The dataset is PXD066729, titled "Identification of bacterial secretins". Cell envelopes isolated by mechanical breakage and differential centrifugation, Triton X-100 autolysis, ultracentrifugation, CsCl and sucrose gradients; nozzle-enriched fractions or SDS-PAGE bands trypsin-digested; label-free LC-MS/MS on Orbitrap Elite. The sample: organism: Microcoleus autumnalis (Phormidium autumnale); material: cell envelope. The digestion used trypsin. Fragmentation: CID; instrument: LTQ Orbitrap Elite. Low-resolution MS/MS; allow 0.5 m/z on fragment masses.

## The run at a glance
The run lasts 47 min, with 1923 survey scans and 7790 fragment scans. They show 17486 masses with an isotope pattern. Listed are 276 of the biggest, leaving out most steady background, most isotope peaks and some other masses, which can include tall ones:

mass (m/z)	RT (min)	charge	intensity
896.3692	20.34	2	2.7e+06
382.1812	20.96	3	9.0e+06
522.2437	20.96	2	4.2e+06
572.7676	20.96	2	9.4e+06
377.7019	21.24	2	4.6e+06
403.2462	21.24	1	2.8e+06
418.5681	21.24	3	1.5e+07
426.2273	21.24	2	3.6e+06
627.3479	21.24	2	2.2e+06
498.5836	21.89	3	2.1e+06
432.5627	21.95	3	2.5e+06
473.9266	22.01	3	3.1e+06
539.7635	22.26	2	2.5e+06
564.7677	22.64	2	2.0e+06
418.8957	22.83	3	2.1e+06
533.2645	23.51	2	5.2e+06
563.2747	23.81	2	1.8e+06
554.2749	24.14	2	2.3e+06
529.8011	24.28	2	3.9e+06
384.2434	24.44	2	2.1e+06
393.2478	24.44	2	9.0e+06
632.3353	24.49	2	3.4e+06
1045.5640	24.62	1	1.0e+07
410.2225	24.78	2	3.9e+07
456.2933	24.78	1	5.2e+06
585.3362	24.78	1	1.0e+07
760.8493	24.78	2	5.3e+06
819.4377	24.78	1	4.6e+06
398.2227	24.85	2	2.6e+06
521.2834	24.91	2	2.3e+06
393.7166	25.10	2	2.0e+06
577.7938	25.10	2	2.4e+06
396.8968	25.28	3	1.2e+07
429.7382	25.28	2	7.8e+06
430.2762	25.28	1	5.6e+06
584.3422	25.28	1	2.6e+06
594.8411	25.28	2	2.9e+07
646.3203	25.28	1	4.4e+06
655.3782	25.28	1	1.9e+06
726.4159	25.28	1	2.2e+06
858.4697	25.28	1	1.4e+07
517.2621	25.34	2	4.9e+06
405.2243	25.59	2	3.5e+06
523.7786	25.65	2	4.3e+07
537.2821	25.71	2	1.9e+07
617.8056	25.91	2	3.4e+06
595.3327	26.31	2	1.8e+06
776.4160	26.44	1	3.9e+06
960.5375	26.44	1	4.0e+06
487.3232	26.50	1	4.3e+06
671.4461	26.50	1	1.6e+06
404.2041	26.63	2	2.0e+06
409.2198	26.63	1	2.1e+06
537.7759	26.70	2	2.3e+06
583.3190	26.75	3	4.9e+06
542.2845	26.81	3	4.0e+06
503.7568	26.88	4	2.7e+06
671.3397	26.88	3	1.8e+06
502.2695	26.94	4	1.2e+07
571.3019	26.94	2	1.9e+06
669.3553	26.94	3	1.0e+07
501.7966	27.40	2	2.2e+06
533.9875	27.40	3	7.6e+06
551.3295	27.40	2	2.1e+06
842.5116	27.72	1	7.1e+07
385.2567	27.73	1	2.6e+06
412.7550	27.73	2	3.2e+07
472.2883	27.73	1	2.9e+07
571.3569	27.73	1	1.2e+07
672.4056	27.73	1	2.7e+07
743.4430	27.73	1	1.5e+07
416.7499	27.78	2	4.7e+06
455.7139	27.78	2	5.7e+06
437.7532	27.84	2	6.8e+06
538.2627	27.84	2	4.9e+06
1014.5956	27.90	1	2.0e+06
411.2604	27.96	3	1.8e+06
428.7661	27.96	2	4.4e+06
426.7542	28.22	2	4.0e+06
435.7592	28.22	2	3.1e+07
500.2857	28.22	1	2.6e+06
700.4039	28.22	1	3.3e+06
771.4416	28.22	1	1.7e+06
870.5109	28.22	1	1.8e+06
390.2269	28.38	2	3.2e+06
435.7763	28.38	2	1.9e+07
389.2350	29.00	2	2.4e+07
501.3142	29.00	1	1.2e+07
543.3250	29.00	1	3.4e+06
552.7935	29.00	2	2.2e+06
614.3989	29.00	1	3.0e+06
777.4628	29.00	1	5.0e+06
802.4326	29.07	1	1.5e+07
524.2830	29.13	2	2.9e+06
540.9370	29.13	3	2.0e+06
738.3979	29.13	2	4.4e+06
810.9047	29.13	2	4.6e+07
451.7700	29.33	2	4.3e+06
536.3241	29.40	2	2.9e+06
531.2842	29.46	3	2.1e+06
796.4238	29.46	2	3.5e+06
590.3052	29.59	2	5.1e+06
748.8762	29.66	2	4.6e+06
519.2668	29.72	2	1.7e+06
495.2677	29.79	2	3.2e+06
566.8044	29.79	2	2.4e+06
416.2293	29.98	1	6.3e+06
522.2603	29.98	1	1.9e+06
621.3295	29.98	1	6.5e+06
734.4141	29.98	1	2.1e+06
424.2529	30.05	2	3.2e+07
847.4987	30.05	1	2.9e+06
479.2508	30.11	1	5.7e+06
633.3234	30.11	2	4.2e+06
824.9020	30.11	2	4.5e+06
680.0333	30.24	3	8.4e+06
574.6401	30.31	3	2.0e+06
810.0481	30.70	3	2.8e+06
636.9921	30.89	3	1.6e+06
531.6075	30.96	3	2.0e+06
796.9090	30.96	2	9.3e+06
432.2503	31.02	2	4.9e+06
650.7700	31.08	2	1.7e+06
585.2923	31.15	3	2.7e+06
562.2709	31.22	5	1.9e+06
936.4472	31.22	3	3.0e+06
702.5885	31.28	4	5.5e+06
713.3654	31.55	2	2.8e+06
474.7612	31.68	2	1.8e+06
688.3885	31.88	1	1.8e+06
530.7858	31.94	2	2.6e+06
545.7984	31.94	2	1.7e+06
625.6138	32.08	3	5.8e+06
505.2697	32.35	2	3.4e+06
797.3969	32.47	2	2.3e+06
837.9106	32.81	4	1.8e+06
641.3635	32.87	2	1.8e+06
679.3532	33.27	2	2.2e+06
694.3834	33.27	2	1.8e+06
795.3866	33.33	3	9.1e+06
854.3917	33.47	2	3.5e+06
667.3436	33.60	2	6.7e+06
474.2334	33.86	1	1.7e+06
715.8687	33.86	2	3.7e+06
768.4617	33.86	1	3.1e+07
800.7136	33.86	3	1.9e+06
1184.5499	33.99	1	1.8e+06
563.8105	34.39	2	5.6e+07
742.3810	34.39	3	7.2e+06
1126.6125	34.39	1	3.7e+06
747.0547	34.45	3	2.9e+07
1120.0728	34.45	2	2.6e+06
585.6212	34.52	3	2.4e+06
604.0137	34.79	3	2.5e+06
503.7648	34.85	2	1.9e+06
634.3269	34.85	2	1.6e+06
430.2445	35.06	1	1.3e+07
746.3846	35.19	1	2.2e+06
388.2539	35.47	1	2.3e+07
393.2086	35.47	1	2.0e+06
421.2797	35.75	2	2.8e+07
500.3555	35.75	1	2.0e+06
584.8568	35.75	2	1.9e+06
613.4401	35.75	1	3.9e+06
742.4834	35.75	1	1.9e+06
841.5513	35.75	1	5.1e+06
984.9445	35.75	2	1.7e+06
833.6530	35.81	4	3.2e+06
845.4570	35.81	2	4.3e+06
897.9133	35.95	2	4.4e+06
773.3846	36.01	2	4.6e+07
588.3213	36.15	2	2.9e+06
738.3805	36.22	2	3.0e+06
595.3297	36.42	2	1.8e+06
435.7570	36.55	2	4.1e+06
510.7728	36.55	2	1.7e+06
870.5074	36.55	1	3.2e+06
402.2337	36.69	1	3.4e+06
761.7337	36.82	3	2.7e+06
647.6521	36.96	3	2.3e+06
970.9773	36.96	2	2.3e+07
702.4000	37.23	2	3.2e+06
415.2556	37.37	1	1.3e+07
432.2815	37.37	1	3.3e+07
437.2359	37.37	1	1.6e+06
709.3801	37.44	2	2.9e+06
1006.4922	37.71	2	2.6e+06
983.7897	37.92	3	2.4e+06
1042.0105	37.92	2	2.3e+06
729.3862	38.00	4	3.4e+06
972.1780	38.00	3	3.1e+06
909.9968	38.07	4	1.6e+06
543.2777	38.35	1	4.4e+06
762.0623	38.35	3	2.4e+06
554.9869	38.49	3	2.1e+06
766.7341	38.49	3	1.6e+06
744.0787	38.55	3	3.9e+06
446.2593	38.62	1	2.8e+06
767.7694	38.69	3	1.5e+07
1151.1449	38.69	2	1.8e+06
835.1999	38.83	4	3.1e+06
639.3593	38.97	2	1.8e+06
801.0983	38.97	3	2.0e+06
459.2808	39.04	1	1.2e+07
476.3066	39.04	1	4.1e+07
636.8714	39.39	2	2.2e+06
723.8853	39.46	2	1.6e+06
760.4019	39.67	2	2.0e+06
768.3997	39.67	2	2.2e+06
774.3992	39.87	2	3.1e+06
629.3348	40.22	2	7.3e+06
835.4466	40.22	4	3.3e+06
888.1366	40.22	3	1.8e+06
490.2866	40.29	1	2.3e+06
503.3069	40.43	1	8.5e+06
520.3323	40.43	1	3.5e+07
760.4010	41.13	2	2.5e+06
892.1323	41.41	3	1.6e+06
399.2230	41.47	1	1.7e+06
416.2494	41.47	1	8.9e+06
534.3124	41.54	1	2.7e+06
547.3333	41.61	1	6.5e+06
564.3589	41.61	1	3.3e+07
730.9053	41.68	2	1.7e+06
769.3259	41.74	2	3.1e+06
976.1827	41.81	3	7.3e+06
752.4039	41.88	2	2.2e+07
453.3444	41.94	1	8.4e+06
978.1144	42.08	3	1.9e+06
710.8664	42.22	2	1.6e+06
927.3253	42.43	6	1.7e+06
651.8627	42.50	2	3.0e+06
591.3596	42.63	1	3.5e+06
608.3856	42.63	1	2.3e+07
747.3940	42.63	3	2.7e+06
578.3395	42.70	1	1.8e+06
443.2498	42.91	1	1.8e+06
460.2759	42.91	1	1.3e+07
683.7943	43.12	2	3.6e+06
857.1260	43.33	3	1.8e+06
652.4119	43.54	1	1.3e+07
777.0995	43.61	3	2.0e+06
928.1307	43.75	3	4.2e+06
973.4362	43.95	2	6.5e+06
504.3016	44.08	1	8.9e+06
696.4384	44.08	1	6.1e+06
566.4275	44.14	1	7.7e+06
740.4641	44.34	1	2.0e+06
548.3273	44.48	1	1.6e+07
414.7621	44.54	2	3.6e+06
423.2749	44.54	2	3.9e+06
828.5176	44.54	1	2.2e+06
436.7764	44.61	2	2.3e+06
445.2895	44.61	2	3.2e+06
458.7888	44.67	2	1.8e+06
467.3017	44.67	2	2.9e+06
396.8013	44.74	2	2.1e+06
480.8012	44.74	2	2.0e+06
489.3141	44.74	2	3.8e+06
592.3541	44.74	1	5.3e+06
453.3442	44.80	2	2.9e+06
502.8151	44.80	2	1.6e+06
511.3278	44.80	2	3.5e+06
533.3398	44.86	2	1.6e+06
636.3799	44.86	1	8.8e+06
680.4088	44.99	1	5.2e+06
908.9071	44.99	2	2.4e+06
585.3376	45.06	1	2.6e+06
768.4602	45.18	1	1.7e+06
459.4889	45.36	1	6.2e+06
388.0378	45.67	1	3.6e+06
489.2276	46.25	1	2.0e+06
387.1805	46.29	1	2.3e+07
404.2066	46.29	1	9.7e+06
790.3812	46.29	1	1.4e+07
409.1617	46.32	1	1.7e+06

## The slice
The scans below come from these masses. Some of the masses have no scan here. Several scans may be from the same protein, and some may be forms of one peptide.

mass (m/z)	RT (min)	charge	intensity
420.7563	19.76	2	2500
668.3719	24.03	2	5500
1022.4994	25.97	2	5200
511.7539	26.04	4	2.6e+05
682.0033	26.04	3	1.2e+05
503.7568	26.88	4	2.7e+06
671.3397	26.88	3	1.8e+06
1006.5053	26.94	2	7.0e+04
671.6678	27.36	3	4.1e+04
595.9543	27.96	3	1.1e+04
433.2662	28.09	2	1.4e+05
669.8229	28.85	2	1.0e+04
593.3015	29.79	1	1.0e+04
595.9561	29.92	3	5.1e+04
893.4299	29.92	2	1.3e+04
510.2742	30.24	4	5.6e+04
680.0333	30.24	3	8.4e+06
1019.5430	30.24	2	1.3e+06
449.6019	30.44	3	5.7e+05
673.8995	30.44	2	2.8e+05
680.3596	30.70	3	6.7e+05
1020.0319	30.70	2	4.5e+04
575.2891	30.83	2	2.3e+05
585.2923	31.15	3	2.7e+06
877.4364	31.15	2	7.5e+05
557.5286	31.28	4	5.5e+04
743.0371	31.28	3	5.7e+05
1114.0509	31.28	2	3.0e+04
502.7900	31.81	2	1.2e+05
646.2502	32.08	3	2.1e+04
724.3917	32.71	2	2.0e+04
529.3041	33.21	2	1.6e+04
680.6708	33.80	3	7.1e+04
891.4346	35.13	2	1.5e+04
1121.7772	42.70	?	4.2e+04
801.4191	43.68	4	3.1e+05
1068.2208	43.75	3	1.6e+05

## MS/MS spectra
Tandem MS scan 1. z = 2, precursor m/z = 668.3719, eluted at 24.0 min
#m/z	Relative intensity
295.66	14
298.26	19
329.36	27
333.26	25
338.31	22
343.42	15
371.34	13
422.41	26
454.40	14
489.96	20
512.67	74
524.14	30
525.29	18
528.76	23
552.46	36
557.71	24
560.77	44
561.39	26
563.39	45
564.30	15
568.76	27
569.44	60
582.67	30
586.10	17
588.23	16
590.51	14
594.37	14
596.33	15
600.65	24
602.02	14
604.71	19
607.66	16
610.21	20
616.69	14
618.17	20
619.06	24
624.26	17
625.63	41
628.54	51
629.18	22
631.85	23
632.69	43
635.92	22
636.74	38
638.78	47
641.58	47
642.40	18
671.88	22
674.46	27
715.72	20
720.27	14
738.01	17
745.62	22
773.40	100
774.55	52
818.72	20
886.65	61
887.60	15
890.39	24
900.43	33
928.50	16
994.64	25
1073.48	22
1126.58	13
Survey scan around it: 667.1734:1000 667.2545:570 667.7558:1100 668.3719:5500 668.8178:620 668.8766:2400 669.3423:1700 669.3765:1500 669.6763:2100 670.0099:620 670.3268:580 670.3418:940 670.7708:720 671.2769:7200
Ion assignments: 333.26 is y3; 674.46 is y6; 773.40 is y7; 886.65 is y8; 512.67 is y9 2+; 569.44 is y10 2+; 619.06 is y11 2+; 563.39 is b5; 422.41 is a4; 564.30 is b5 isotope; 774.55 is y7 isotope; 887.60 is y8 isotope
Peptide call: VVNHLVNNIGEK (99%)

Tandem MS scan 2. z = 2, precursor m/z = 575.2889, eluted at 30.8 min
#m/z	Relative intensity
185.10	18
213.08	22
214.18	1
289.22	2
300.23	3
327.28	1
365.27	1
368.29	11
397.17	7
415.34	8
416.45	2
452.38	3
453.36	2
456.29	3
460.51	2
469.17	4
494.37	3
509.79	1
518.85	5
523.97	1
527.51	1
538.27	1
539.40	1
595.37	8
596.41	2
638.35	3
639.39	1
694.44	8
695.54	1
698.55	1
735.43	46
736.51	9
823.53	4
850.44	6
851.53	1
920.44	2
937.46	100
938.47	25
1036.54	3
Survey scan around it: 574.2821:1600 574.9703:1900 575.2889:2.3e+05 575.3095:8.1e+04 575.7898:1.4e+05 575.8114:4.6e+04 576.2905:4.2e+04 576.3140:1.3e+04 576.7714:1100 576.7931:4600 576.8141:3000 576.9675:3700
Ion assignments: 289.22 is y2; 452.38 is y3; 638.35 is y4; 735.43 is y5; 368.29 is y5 2+; 850.44 is y6; 937.46 is y7; 469.17 is y7 2+; 1036.54 is y8; 518.85 is y8 2+; 213.08 is b2; 300.23 is b3; 415.34 is b4; 397.17 is b4-H2O; 494.37 is b5-H2O; 185.10 is a2; 416.45 is b4 isotope; 639.39 is y4 isotope; 736.51 is y5 isotope; 851.53 is y6 isotope; 938.47 is y7 isotope
Peptide call: IVSDPWYNR (99%)

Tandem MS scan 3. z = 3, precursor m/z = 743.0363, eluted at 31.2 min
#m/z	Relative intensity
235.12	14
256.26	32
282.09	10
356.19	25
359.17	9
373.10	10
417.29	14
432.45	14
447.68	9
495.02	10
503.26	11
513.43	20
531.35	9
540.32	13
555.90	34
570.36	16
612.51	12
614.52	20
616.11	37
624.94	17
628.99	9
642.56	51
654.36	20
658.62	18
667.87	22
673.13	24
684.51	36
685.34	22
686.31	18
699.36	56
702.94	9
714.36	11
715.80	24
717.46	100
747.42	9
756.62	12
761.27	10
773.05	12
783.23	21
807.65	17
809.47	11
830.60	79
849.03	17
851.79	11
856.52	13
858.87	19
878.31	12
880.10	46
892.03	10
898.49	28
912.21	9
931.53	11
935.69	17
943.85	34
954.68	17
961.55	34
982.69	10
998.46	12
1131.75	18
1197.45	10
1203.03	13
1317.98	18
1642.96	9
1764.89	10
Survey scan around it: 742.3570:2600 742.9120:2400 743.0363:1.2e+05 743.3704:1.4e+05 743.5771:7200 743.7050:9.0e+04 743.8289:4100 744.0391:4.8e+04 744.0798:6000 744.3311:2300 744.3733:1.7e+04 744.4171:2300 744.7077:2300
Ion assignments: 432.45 is y3; 531.35 is y4; 717.46 is y5; 830.60 is y6; 943.85 is y7; 1131.75 is y9; 1203.03 is y10; 1317.98 is y11; 878.31 is y15 2+; 699.36 is b13 2+; 849.03 is b15 2+; 898.49 is b16 2+; 783.23 is y13-H2O 2+; 570.36 is b5-H2O; 513.43 is b9 2+ or y4-H2O
Peptide call: WTGKN[+0.9840]GQHDASTLIWVQER (70%); else WTGKNGQ[+0.9840]HDASTLIWVQER (20%)

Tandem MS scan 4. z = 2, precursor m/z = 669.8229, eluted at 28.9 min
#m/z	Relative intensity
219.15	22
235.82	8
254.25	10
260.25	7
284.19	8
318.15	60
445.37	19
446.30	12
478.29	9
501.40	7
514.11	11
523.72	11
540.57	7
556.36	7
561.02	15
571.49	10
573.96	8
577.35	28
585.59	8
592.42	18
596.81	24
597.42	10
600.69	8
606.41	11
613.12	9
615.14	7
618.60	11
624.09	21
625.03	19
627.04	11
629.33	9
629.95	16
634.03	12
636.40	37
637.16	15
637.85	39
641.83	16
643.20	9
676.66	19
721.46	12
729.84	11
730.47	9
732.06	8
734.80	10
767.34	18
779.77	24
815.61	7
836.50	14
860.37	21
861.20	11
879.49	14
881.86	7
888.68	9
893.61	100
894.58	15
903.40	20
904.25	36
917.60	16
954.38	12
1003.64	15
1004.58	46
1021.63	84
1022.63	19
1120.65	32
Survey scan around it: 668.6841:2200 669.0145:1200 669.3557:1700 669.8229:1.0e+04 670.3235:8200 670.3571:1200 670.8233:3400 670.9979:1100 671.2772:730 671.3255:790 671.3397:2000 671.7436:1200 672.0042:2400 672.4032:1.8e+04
Ion assignments: 260.25 is y2; 445.37 is y4; 592.42 is y5; 721.46 is y6; 836.50 is y7; 893.61 is y8; 1021.63 is y9; 1120.65 is y10; 561.02 is y10 2+; 219.15 is b2; 318.15 is b3; 446.30 is b4; 1004.58 is y9-NH3; 894.58 is y8 isotope; 1022.63 is y9 isotope
Peptide call: M[+15.9949]AVQGDEFGQLK (99%)

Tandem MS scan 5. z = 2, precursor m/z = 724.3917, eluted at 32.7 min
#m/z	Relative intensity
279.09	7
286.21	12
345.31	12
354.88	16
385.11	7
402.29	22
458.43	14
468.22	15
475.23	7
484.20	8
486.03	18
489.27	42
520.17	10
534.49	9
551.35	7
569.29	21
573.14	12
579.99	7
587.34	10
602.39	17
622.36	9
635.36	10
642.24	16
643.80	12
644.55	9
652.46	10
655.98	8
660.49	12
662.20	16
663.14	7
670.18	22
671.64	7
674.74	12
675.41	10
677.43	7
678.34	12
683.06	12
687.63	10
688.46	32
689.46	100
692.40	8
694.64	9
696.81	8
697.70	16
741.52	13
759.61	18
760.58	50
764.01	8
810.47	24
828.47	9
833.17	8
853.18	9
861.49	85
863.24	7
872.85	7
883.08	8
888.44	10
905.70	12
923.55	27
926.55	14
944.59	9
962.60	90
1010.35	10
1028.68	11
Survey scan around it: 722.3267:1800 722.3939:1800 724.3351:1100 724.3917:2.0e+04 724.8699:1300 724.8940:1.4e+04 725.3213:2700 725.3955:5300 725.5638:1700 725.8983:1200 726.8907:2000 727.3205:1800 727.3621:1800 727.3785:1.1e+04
Ion assignments: 345.31 is y3; 402.29 is y4; 489.27 is y5; 602.39 is y6; 689.46 is y7; 760.58 is y8; 861.49 is y9; 962.60 is y10; 286.21 is b3; 587.34 is b6; 688.46 is b7; 944.59 is y10-H2O; 468.22 is b5-H2O; 569.29 is b6-H2O; 741.52 is b8-H2O; 828.47 is b9-H2O
Peptide call: LGDSLTTASLSGAVR (99%)

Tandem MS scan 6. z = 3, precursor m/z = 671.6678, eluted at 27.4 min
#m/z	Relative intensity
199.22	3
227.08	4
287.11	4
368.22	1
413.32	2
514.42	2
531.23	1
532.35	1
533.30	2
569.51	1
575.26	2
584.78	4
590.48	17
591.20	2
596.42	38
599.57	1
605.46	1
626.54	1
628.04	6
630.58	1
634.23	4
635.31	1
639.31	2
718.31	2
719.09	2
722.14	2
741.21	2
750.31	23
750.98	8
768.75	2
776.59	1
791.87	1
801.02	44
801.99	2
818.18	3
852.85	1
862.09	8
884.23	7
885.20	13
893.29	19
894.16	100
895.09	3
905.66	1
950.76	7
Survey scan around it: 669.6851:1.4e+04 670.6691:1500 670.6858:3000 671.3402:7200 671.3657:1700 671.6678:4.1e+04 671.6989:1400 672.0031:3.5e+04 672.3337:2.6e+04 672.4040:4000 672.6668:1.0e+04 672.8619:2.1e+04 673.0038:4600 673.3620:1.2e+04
Ion assignments: 750.31 is y13 2+; 801.02 is y14 2+; 894.16 is y15 2+; 596.42 is y15 3+; 950.76 is y16 2+; 634.23 is y16 3+; 227.08 is b2; 718.31 is b6; 287.11 is y2-NH3; 885.20 is y15-H2O 2+; 590.48 is y15-H2O 3+; 199.22 is a2
Peptide call: ILWTGM[+15.9949]PHGLDKDQTQ[+0.9840]R (55%); else ILWTGM[+15.9949]PHGLDKDQ[+0.9840]TQR (40%)

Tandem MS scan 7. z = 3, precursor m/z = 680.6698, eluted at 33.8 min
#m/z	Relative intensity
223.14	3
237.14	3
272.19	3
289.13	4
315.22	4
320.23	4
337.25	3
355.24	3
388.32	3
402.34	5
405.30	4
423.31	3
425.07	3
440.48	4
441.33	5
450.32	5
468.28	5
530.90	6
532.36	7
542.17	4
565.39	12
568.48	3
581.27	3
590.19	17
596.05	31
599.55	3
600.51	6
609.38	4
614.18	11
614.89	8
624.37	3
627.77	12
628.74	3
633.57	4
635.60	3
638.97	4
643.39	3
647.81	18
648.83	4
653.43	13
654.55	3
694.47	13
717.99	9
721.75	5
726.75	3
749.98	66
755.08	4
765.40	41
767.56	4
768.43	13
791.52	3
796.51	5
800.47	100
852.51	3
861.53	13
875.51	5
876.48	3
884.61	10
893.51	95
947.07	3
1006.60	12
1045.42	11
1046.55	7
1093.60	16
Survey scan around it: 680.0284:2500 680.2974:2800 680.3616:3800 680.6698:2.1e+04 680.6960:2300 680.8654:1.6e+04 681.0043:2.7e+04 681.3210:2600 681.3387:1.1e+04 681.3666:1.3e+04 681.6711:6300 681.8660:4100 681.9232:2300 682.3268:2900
Ion assignments: 532.36 is y4; 530.90 is y9 2+; 647.81 is y11 2+; 749.98 is y13 2+; 800.47 is y14 2+; 893.51 is y15 2+; 596.05 is y15 3+; 441.33 is b3; 542.17 is b4; 755.08 is b13 2+; 884.61 is y15-H2O 2+; 627.77 is y16-H2O 3+; 237.14 is b2-H2O; 423.31 is b3-H2O; 581.27 is b5-H2O; 590.19 is y15-H2O 3+ or y10-H2O 2+
Peptide call: [+27.9949]-ILWTGM[+15.9949]PHGLDKDQTQR (85%)

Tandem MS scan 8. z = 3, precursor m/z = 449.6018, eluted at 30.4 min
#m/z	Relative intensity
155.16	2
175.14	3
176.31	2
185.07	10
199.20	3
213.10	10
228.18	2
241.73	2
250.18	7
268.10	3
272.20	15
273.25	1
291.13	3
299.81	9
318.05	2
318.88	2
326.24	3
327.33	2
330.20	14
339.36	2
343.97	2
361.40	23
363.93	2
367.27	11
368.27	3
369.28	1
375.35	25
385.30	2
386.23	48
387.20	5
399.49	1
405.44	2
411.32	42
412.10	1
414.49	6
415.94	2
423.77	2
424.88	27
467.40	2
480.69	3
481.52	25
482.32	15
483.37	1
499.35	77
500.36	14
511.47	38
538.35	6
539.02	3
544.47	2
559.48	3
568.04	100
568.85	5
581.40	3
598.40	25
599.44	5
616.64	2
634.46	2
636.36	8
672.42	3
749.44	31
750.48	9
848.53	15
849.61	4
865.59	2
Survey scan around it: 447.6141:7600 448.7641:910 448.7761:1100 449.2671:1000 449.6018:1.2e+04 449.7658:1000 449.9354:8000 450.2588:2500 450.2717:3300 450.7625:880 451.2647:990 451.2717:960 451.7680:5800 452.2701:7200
Ion assignments: 175.14 is y1; 272.20 is y2; 386.23 is y3; 499.35 is y4; 250.18 is y4 2+; 598.40 is y5; 299.81 is y5 2+; 865.59 is y8; 511.47 is y9 2+; 568.04 is y10 2+; 616.64 is y11 2+; 411.32 is y11 3+; 213.10 is b2; 326.24 is b3; 636.36 is b6; 749.44 is b7; 375.35 is b7 2+; 848.53 is b8; 424.88 is b8 2+; 481.52 is b9 2+; 538.35 is b10 2+; 581.40 is y5-NH3; 185.07 is a2; 387.20 is y3 isotope; 500.36 is y4 isotope; 599.44 is y5 isotope; 750.48 is b7 isotope; 849.61 is b8 isotope
Peptide call: DPIRPGIVLNPR (99%)

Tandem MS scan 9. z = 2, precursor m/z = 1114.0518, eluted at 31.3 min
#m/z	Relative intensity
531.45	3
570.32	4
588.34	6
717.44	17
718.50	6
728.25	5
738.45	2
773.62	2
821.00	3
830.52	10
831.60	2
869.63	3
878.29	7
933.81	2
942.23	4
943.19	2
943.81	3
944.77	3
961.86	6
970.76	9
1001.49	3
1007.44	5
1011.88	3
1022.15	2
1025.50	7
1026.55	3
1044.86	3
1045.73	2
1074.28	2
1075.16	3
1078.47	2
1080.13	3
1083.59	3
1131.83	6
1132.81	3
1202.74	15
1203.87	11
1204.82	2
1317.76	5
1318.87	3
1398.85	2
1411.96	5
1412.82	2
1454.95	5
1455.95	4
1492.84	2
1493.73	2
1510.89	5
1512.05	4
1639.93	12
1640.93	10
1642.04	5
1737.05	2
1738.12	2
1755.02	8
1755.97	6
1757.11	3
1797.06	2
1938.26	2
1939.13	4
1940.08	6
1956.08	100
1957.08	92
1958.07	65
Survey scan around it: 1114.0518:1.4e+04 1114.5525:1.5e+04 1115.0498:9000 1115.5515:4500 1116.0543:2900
Ion assignments: 531.45 is y4; 717.44 is y5; 830.52 is y6; 1131.83 is y9; 1202.74 is y10; 1317.76 is y11; 1454.95 is y12; 1639.93 is y14; 1755.02 is y15; 942.23 is y16 2+; 1940.08 is y17; 970.76 is y17 2+; 588.34 is b5; 1025.50 is b9; 1510.89 is b14; 570.32 is b5-H2O; 1007.44 is b9-H2O; 1078.47 is b10-H2O; 1492.84 is b14-H2O; 718.50 is y5 isotope; 831.60 is y6 isotope; 1026.55 is b9 isotope; 1132.81 is y9 isotope; 1203.87 is y10 isotope; 1318.87 is y11 isotope; 1455.95 is y12 isotope; 1512.05 is b14 isotope; 1640.93 is y14 isotope; 1755.97 is y15 isotope
Peptide call: WTGKN[+0.9840]GQHDASTLIWVQER (85%); else WTGKNGQ[+0.9840]HDASTLIWVQER (10%)

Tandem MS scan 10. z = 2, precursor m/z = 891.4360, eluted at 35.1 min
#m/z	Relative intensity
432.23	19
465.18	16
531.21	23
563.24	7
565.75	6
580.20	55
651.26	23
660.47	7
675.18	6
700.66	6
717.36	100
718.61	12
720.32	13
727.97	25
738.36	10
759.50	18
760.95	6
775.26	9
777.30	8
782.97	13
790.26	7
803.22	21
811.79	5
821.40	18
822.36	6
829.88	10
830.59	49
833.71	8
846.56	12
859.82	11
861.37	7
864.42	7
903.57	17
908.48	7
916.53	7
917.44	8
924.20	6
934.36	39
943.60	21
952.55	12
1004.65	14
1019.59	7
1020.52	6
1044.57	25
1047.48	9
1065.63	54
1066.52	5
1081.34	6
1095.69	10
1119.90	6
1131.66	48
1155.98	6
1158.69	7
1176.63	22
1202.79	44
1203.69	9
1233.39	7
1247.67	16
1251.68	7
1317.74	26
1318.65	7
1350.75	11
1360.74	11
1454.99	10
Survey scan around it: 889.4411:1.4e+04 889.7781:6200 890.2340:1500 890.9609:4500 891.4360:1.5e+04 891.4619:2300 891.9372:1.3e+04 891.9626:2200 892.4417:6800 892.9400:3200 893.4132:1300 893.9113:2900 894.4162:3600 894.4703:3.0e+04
Compared with scan 9, the neutral mass is about 445.23 Da lighter. The peaks in common include scan 9's y4, y5, y6, y9, y10 and y11. Shifted by that mass: that scan's b9 to 580.20 (b5 here), b14 to 1065.63 (b10 here).
Ion assignments: 432.23 is y3; 531.21 is y4; 717.36 is y5; 830.59 is y6; 943.60 is y7; 1044.57 is y8; 1131.66 is y9; 1202.79 is y10; 1317.74 is y11; 727.97 is y12 2+; 465.18 is b4; 580.20 is b5; 651.26 is b6; 738.36 is b7; 952.55 is b9; 1065.63 is b10; 1251.68 is b11; 1350.75 is b12; 782.97 is y13-H2O 2+; 563.24 is b5-NH3; 720.32 is b7-H2O; 821.40 is b8-H2O; 934.36 is b9-H2O; 1047.48 is b10-H2O; 1066.52 is b10 isotope; 1203.69 is y10 isotope; 1318.65 is y11 isotope
Peptide call: [+27.9949]-NGQHDASTLIWVQER (80%)

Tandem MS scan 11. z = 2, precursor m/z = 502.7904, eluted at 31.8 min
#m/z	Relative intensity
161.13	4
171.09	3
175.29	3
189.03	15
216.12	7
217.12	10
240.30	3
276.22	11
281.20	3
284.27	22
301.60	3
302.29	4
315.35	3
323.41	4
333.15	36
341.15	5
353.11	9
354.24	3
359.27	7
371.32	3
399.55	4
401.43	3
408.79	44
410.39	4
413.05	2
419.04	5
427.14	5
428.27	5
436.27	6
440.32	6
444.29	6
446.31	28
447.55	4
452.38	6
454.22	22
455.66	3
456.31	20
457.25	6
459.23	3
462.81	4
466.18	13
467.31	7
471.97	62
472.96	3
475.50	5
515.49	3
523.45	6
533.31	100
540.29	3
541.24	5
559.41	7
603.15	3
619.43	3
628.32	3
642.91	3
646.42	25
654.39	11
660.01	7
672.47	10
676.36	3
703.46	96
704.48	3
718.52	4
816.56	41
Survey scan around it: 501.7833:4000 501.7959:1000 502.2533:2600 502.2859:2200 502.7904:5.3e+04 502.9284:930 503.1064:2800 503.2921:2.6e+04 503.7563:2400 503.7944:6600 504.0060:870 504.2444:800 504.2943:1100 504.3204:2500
Ion assignments: 175.29 is y1; 276.22 is y2; 333.15 is y3; 446.31 is y4; 533.31 is y5; 646.42 is y6; 703.46 is y7; 816.56 is y8; 408.79 is y8 2+; 189.03 is b2; 302.29 is b3; 359.27 is b4; 559.41 is b6; 672.47 is b7; 428.27 is y4-H2O; 171.09 is b2-H2O; 284.27 is b3-H2O; 341.15 is b4-H2O; 454.22 is b5-H2O; 541.24 is b6-H2O; 654.39 is b7-H2O; 161.13 is a2; 704.48 is y7 isotope
Peptide call: TSLGLSLGTR (99%)

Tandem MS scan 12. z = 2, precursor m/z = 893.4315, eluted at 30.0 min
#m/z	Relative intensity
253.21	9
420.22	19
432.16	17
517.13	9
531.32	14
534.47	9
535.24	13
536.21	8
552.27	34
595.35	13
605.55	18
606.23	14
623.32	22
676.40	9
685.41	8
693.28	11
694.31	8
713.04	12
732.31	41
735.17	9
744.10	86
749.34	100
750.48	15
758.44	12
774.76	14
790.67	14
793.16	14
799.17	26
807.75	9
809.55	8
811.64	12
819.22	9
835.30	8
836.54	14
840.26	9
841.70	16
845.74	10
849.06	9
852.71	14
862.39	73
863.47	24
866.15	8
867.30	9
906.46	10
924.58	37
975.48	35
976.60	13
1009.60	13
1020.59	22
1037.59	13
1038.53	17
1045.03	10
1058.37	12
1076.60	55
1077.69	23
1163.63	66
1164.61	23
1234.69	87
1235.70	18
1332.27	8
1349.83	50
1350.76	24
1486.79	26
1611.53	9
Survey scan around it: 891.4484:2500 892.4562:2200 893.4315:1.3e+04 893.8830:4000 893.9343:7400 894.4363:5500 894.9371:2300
Ion assignments: 432.16 is y3; 531.32 is y4; 749.34 is y5; 862.39 is y6; 975.48 is y7; 1076.60 is y8; 1163.63 is y9; 1234.69 is y10; 1349.83 is y11; 1486.79 is y12; 744.10 is y12 2+; 836.54 is y14 2+; 552.27 is b5; 623.32 is b6; 924.58 is b9; 1037.59 is b10; 420.22 is b4-NH3; 535.24 is b5-NH3; 606.23 is b6-NH3; 693.28 is b7-NH3; 906.46 is b9-H2O; 1020.59 is b10-NH3; 595.35 is a6; 750.48 is y5 isotope; 863.47 is y6 isotope; 976.60 is y7 isotope; 1077.69 is y8 isotope; 1164.61 is y9 isotope; 1235.70 is y10 isotope; 1350.76 is y11 isotope
Peptide call: NGQHDASTLIW[+31.9898]VQER (90%)

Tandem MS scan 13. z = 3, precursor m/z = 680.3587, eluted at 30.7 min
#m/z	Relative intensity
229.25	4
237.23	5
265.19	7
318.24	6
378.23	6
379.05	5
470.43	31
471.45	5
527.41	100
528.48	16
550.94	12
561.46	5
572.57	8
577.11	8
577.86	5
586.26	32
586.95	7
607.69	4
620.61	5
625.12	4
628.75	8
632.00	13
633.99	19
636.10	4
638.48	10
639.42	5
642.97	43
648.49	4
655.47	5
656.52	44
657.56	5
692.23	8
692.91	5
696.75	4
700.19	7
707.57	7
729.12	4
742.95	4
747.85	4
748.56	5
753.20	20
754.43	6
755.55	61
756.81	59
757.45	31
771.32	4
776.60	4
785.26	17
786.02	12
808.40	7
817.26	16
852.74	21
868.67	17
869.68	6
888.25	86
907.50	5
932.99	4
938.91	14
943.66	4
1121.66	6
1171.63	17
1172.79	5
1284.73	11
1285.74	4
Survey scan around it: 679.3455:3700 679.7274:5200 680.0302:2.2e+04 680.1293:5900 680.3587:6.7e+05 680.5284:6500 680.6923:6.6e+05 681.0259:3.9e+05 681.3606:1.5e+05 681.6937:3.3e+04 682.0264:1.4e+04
Ion assignments: 470.43 is y4; 527.41 is y5; 656.52 is y6; 755.55 is y7; 868.67 is y8; 632.00 is y12 2+; 753.20 is y14 2+; 817.26 is y15 2+; 852.74 is y16 2+; 888.25 is y17 2+; 938.91 is y18 2+; 265.19 is b2; 648.49 is b6; 550.94 is b10 2+; 1171.63 is b11; 586.26 is b11 2+; 1284.73 is b12; 642.97 is b12 2+; 756.81 is b14 2+; 785.26 is b15 2+; 932.99 is b18 2+; 638.48 is y6-H2O; 318.24 is b3-H2O; 633.99 is b12-H2O 2+; 237.23 is a2; 471.45 is y4 isotope; 528.48 is y5 isotope; 657.56 is y6 isotope; 869.68 is y8 isotope; 1172.79 is b11 isotope; 1285.74 is b12 isotope
Peptide call: YTAAQLEGHEAIVQ[+0.9840]GPVVR (98%)

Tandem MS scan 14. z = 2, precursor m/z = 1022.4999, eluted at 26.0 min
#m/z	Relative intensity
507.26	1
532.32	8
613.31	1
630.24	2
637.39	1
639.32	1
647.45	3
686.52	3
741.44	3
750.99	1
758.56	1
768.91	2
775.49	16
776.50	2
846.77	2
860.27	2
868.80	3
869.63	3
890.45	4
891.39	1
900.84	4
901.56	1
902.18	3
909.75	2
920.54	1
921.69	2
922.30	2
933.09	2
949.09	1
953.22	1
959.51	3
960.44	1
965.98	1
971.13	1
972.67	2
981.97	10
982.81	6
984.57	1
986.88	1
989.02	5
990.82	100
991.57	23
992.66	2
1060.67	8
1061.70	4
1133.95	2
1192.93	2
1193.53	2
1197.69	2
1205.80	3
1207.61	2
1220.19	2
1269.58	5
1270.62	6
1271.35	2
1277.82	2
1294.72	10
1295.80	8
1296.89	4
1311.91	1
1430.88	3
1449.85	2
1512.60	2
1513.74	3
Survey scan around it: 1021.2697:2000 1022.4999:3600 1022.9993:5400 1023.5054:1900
Ion assignments: 532.32 is y4; 647.45 is y5; 775.49 is y6; 890.45 is y7; 1060.67 is y9; 1294.72 is y11; 984.57 is b8; 1269.58 is b11; 1277.82 is y11-NH3; 776.50 is y6 isotope; 891.39 is y7 isotope; 1061.70 is y9 isotope; 1295.80 is y11 isotope
Peptide call: ILW[+31.9898]TGM[+15.9949]PHGLDKDQTQR (85%)

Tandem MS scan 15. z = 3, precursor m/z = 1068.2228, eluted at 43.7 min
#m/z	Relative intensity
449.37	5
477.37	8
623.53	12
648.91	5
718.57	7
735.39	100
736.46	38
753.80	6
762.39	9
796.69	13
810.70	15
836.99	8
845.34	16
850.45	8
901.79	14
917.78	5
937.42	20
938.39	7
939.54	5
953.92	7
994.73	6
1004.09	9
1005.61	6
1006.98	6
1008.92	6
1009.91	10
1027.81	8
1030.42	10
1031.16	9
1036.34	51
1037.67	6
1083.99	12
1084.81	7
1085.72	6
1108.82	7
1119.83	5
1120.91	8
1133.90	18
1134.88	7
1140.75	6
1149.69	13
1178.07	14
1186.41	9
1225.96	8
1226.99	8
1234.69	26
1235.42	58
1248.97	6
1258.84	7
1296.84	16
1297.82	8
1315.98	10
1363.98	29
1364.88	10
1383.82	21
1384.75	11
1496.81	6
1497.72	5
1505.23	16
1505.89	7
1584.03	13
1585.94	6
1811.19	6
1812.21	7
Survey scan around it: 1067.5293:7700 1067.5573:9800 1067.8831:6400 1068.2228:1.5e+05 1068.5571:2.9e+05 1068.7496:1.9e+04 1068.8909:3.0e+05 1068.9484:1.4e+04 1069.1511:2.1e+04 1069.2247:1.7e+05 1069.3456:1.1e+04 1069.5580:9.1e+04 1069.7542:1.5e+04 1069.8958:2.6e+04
Relative to scan 2, this peptide measures about 2053.08 Da heavier. Recurring here: scan 2's y5, y6 and y7.
Ion assignments: 735.39 is y5; 850.45 is y6; 937.42 is y7; 1149.69 is y9; 1296.84 is y10; 648.91 is y10 2+; 1383.82 is y11; 1496.81 is y12; 1584.03 is y13; 1811.19 is y16; 1363.98 is y24 2+; 1505.23 is y27 2+; 477.37 is b5; 994.73 is b10; 1108.82 is b11; 623.53 is b12 2+; 810.70 is b16 2+; 1027.81 is b20 2+; 1083.99 is b21 2+; 1133.90 is b22 2+; 1234.69 is b24 2+; 718.57 is y5-NH3; 901.79 is b18-H2O 2+; 1225.96 is b24-H2O 2+; 1505.89 is b28-H2O 2+; 449.37 is a5; 1036.34 is y8 or y28 3+; 736.46 is y5 isotope; 938.39 is y7 isotope; 1297.82 is y10 isotope; 1384.75 is y11 isotope; 1497.72 is y12 isotope; 1812.21 is y16 isotope
Peptide call: PPPNAPPPLINHFGGISISFIVSDPWYNR (99%)

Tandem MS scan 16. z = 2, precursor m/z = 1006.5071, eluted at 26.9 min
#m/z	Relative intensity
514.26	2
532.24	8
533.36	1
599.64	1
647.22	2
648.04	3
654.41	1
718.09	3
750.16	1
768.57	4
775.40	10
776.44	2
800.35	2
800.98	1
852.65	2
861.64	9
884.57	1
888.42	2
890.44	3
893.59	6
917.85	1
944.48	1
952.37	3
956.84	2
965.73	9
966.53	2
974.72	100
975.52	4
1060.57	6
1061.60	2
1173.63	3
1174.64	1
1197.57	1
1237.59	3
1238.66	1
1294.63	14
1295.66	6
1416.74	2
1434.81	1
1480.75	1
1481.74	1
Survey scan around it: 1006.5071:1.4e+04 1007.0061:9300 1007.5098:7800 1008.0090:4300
Compared with scan 7, the neutral mass is about 27.99 Da lighter. Recurring here: that scan's y4, y11 2+ and y15 2+.
Ion assignments: 532.24 is y4; 647.22 is y5; 775.40 is y6; 890.44 is y7; 1060.57 is y9; 1294.63 is y11; 648.04 is y11 2+; 893.59 is y15 2+; 952.37 is b8; 1237.59 is b11; 533.36 is y4 isotope; 776.44 is y6 isotope; 1061.60 is y9 isotope; 1238.66 is b11 isotope; 1295.66 is y11 isotope
Peptide call: ILWTGM[+15.9949]PHGLDKDQTQR (99%)

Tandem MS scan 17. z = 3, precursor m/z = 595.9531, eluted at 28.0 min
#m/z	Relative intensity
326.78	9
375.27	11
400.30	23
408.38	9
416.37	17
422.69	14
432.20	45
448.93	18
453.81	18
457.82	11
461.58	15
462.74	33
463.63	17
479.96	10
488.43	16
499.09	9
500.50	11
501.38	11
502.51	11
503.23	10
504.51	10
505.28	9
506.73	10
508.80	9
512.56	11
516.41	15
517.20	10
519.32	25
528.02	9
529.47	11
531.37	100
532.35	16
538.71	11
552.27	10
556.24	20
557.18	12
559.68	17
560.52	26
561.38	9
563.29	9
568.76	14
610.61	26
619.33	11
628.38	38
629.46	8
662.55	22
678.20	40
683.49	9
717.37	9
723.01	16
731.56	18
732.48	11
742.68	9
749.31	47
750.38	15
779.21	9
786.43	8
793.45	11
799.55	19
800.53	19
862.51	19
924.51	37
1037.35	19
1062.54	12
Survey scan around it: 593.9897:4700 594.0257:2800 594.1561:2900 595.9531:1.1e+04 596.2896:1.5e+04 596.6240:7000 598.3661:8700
Same neutral mass as scan 12, in a different charge state, but 2 min earlier. The peaks in common include scan 12's b5, b9, y3, y4, y5 and y6.
Ion assignments: 432.20 is y3; 531.37 is y4; 749.31 is y5; 862.51 is y6; 488.43 is y7 2+; 538.71 is y8 2+; 552.27 is b5; 924.51 is b9; 462.74 is b9 2+; 519.32 is b10 2+; 628.38 is b11 2+; 678.20 is b12 2+; 532.35 is y4 isotope; 750.38 is y5 isotope
Peptide call: NGQHDASTLIW[+31.9898]VQER (90%)

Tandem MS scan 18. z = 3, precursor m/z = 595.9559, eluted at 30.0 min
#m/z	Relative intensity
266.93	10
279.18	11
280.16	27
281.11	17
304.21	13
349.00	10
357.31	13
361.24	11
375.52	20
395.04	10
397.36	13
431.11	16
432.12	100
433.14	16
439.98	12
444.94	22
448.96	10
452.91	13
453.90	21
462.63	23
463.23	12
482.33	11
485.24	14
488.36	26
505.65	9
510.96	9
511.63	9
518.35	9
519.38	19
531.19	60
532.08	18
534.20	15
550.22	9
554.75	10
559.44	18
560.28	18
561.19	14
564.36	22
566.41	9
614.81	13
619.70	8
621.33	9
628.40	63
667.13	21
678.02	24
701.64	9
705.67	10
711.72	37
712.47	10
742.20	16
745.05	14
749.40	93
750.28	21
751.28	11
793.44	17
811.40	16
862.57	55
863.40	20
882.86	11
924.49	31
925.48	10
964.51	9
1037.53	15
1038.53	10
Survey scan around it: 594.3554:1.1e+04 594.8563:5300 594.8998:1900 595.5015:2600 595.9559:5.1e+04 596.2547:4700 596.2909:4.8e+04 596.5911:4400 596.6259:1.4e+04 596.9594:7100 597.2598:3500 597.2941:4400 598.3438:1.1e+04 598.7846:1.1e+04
Ion assignments: 304.21 is y2; 432.12 is y3; 531.19 is y4; 749.40 is y5; 862.57 is y6; 488.36 is y7 2+; 811.40 is b8; 924.49 is b9; 1037.53 is b10; 519.38 is b10 2+; 628.40 is b11 2+; 678.02 is b12 2+; 742.20 is b13 2+; 534.20 is b5-H2O; 433.14 is y3 isotope; 532.08 is y4 isotope; 750.28 is y5 isotope; 863.40 is y6 isotope; 925.48 is b9 isotope; 1038.53 is b10 isotope
Peptide call: NGQHDASTLIW[+31.9898]VQER (40%)

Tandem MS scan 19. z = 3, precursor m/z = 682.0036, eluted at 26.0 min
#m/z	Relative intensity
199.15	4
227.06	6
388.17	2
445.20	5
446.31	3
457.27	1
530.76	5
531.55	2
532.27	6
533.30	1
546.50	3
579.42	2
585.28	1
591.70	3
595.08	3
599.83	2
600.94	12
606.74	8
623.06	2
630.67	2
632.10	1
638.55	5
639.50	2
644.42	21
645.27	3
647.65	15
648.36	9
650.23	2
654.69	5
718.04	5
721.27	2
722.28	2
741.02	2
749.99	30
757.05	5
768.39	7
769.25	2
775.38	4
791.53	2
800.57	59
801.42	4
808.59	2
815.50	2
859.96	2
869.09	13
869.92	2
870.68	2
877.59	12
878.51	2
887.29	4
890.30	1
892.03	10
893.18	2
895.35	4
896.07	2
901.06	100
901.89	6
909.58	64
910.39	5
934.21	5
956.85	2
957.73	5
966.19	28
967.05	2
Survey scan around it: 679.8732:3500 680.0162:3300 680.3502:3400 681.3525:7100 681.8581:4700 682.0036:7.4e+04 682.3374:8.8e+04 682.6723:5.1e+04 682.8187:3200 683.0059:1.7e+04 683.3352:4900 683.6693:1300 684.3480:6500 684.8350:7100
Compared with scan 16, this peptide measures about 31.99 Da heavier. The peaks in common include scan 16's y4, y6 and y11 2+. Moved by the same mass, divided by the ion's charge: that scan's y15 2+ to 909.58.
Ion assignments: 532.27 is y4; 775.38 is y6; 388.17 is y6 2+; 530.76 is y9 2+; 647.65 is y11 2+; 721.27 is y12 2+; 749.99 is y13 2+; 800.57 is y14 2+; 909.58 is y15 2+; 606.74 is y15 3+; 966.19 is y16 2+; 644.42 is y16 3+; 227.06 is b2; 445.20 is b3; 757.05 is b13 2+; 199.15 is a2; 600.94 is y15-H2O 3+ or y15-NH3 3+; 533.30 is y4 isotope
Peptide call: ILW[+31.9898]TGM[+15.9949]PHGLDKDQTQR (85%)

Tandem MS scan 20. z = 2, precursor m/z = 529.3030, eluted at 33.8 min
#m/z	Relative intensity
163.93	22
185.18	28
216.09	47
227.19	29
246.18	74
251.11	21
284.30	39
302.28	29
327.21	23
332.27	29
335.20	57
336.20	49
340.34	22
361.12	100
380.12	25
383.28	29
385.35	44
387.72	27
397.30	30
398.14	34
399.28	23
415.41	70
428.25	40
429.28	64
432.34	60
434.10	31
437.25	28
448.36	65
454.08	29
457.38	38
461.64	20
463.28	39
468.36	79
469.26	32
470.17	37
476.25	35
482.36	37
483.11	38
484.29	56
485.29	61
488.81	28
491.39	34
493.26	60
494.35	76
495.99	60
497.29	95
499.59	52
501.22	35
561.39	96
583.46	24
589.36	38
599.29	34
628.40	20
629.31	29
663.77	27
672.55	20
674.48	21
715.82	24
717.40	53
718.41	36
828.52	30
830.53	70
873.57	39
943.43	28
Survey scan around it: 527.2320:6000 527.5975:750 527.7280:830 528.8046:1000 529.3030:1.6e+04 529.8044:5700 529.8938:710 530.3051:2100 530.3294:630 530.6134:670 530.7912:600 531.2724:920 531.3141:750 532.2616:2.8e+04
Ion assignments: 246.18 is y2; 361.12 is y3; 448.36 is y4; 561.39 is y5; 674.48 is y6; 873.57 is y8; 437.25 is y8 2+; 185.18 is b2; 497.29 is b5
Peptide call: ALAQLLSN[+0.9840]AR (98%)

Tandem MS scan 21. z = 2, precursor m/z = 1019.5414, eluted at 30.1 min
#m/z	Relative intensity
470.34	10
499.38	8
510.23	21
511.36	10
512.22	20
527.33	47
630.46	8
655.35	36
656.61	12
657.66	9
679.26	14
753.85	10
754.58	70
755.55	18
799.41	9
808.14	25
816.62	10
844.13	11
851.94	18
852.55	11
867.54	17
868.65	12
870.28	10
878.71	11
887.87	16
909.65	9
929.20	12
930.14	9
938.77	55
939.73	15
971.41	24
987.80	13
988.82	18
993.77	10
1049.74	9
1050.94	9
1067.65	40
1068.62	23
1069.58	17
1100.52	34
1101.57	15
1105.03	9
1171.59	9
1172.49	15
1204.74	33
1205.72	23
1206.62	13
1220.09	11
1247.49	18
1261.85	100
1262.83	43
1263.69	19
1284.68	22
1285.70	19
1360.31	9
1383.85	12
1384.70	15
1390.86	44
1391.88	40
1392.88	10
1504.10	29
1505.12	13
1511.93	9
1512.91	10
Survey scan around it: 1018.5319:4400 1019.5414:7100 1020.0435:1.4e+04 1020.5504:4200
Compared with scan 13, this peptide measures about 0.99 Da lighter. Shared peaks include scan 13's b11, b12, y4 and y5.
Ion assignments: 470.34 is y4; 527.33 is y5; 655.35 is y6; 754.58 is y7; 867.54 is y8; 938.77 is y9; 1067.65 is y10; 1204.74 is y11; 1261.85 is y12; 1390.86 is y13; 1504.10 is y14; 971.41 is b9; 1100.52 is b10; 1171.59 is b11; 1284.68 is b12; 1383.85 is b13; 1511.93 is b14; 630.46 is b6-H2O; 816.62 is y15 2+ or b8-H2O; 755.55 is y7 isotope; 868.65 is y8 isotope; 939.73 is y9 isotope; 1068.62 is y10 isotope; 1101.57 is b10 isotope; 1205.72 is y11 isotope; 1262.83 is y12 isotope; 1285.70 is b12 isotope; 1391.88 is y13 isotope; 1505.12 is y14 isotope
Peptide call: YTAAQLEGHEAIVQGPVVR (99%)

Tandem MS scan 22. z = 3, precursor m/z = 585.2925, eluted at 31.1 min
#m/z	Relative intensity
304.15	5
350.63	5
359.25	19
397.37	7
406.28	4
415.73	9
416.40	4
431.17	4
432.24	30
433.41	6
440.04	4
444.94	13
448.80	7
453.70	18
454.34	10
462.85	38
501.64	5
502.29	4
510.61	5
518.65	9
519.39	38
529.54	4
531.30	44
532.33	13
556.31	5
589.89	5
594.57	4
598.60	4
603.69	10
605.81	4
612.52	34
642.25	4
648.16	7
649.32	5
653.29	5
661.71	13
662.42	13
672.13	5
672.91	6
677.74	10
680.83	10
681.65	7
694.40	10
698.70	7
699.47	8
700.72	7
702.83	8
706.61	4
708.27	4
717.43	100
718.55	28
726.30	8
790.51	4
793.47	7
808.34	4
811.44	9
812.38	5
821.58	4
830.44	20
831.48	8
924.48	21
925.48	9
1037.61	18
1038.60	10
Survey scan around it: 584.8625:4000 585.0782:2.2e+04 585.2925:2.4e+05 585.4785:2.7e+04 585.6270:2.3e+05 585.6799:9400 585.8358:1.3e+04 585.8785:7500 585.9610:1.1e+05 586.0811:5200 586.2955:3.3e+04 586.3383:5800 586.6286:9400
Against scan 17, the neutral mass is about 31.98 Da lighter. Shared peaks include that scan's b9, b9 2+, b10 2+, y3 and y4. Shifted by that mass, divided by the ion's charge: that scan's b11 2+ to 612.52, b12 2+ to 661.71, y5 to 717.43, y6 to 830.44.
Ion assignments: 304.15 is y2; 432.24 is y3; 531.30 is y4; 717.43 is y5; 359.25 is y5 2+; 830.44 is y6; 415.73 is y6 2+; 406.28 is b8 2+; 924.48 is b9; 462.85 is b9 2+; 1037.61 is b10; 519.39 is b10 2+; 612.52 is b11 2+; 661.71 is b12 2+; 790.51 is b14 2+; 699.47 is y5-H2O; 811.44 is b8 or y14-H2O 2+; 433.41 is y3 isotope; 532.33 is y4 isotope; 718.55 is y5 isotope; 831.48 is y6 isotope; 925.48 is b9 isotope; 1038.60 is b10 isotope
Peptide call: NGQHDASTLIWVQER (99%)

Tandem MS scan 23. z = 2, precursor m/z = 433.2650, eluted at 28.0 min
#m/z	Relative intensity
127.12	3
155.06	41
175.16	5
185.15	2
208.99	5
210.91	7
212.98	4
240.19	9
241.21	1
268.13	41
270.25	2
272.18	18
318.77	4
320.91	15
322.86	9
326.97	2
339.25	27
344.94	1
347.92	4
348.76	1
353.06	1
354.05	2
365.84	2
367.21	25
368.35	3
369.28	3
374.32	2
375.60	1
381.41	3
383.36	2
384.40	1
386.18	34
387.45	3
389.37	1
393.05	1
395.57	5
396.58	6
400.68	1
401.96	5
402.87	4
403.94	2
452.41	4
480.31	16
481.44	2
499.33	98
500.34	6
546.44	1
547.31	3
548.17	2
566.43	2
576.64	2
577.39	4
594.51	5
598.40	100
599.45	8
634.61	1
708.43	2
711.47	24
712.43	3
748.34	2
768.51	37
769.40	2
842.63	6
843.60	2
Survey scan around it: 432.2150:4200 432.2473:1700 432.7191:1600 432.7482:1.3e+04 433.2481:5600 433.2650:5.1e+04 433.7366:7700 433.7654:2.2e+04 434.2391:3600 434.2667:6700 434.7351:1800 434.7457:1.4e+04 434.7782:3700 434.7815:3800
Against scan 8, the neutral mass is about 481.27 Da lighter. The peaks in common include scan 8's y1, y2, y3, y4 and y5. Moved by the same mass: scan 8's b6 to 155.06 (b2 here), b7 to 268.13 (b3 here), b8 to 367.21 (b4 here).
Ion assignments: 175.16 is y1; 272.18 is y2; 386.18 is y3; 499.33 is y4; 598.40 is y5; 711.47 is y6; 768.51 is y7; 155.06 is b2; 268.13 is b3; 367.21 is b4; 480.31 is b5; 594.51 is b6; 369.28 is y3-NH3; 577.39 is b6-NH3; 127.12 is a2; 240.19 is a3; 339.25 is a4; 452.41 is a5; 368.35 is b4 isotope; 481.44 is b5 isotope; 500.34 is y4 isotope; 599.45 is y5 isotope; 712.43 is y6 isotope; 769.40 is y7 isotope
Peptide call: PGIVLNPR (99%)

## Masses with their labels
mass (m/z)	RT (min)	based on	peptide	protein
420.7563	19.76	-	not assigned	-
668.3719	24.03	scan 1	VVNHLVNNIGEK	PEGA domain-containing protein (Q1D9H2)
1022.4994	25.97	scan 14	ILW[+31.9898]TGM[+15.9949]PHGLDKDQTQR	Lipoprotein (Q1D8U6)
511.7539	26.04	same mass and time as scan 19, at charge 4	ILW[+31.9898]TGM[+15.9949]PHGLDKDQTQR	Lipoprotein (Q1D8U6)
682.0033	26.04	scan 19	ILW[+31.9898]TGM[+15.9949]PHGLDKDQTQR	Lipoprotein (Q1D8U6)
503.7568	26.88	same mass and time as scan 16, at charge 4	ILWTGM[+15.9949]PHGLDKDQTQR	Lipoprotein (Q1D8U6)
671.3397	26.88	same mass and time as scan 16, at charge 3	ILWTGM[+15.9949]PHGLDKDQTQR	Lipoprotein (Q1D8U6)
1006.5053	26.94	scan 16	ILWTGM[+15.9949]PHGLDKDQTQR	Lipoprotein (Q1D8U6)
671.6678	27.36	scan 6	ILWTGM[+15.9949]PHGLDKDQTQ[+0.9840]R (site uncertain)	Lipoprotein (Q1D8U6)
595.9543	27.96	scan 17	NGQHDASTLIW[+31.9898]VQER	Lipoprotein (Q1D8U6)
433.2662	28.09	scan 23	PGIVLNPR	Lipoprotein (Q1D8U6)
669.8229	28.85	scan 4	M[+15.9949]AVQGDEFGQLK	PEGA domain-containing protein (Q1D9H2)
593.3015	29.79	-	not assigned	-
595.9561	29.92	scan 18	NGQHDASTLIW[+31.9898]VQER (only a guess)	Lipoprotein (Q1D8U6), if the peptide is right
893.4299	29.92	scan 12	NGQHDASTLIW[+31.9898]VQER	Lipoprotein (Q1D8U6)
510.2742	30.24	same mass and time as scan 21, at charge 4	YTAAQLEGHEAIVQGPVVR	Lipoprotein (Q1D8U6)
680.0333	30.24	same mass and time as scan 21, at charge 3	YTAAQLEGHEAIVQGPVVR	Lipoprotein (Q1D8U6)
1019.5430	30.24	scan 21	YTAAQLEGHEAIVQGPVVR	Lipoprotein (Q1D8U6)
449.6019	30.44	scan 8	DPIRPGIVLNPR	Lipoprotein (Q1D8U6)
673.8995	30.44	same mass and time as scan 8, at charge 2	DPIRPGIVLNPR	Lipoprotein (Q1D8U6)
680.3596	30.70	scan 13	YTAAQLEGHEAIVQ[+0.9840]GPVVR	Lipoprotein (Q1D8U6)
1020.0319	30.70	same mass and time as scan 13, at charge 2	YTAAQLEGHEAIVQ[+0.9840]GPVVR	Lipoprotein (Q1D8U6)
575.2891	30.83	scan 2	IVSDPWYNR	Lipoprotein (Q1D8U6)
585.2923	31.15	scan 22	NGQHDASTLIWVQER	Lipoprotein (Q1D8U6)
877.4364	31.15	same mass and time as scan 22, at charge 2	NGQHDASTLIWVQER	Lipoprotein (Q1D8U6)
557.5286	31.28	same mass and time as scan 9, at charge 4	WTGKN[+0.9840]GQHDASTLIWVQER (site uncertain)	Lipoprotein (Q1D8U6)
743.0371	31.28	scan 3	WTGKN[+0.9840]GQHDASTLIWVQER (site uncertain)	Lipoprotein (Q1D8U6)
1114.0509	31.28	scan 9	WTGKN[+0.9840]GQHDASTLIWVQER (site uncertain)	Lipoprotein (Q1D8U6)
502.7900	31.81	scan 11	TSLGLSLGTR	sppA
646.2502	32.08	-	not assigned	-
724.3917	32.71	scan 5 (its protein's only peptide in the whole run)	LGDSLTTASLSGAVR	Bacterial surface antigen (D15) domain-containing protein (Q1CZJ8) (rests on one peptide)
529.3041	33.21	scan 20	ALAQLLSN[+0.9840]AR	Lipoprotein (Q1DCT9)
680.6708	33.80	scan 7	[+27.9949]-ILWTGM[+15.9949]PHGLDKDQTQR	Lipoprotein (Q1D8U6)
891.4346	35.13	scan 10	[+27.9949]-NGQHDASTLIWVQER (uncertain)	Lipoprotein (Q1D8U6), if the peptide is right
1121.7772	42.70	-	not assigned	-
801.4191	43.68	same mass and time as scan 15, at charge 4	PPPNAPPPLINHFGGISISFIVSDPWYNR	Lipoprotein (Q1D8U6)
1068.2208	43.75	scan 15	PPPNAPPPLINHFGGISISFIVSDPWYNR	Lipoprotein (Q1D8U6)

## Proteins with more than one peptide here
- Scans 1 and 4: 2 peptides of PEGA domain-containing protein (MXAN_2481, Q1D9H2, Myxococcus xanthus). These scans cover residues 383-394 and 400-411 of its 460 residues.
- Scans 2, 3, 6, 7, 8, 9, 12, 13, 14, 15, 16, 17, 19, 21, 22 and 23: 8 peptides of Lipoprotein (MXAN_2710, Q1D8U6, Myxococcus xanthus). These scans cover residues 298-309, 371-406, 410-438 and 509-527 of its 531 residues. Scans 10 and 18 may belong here too.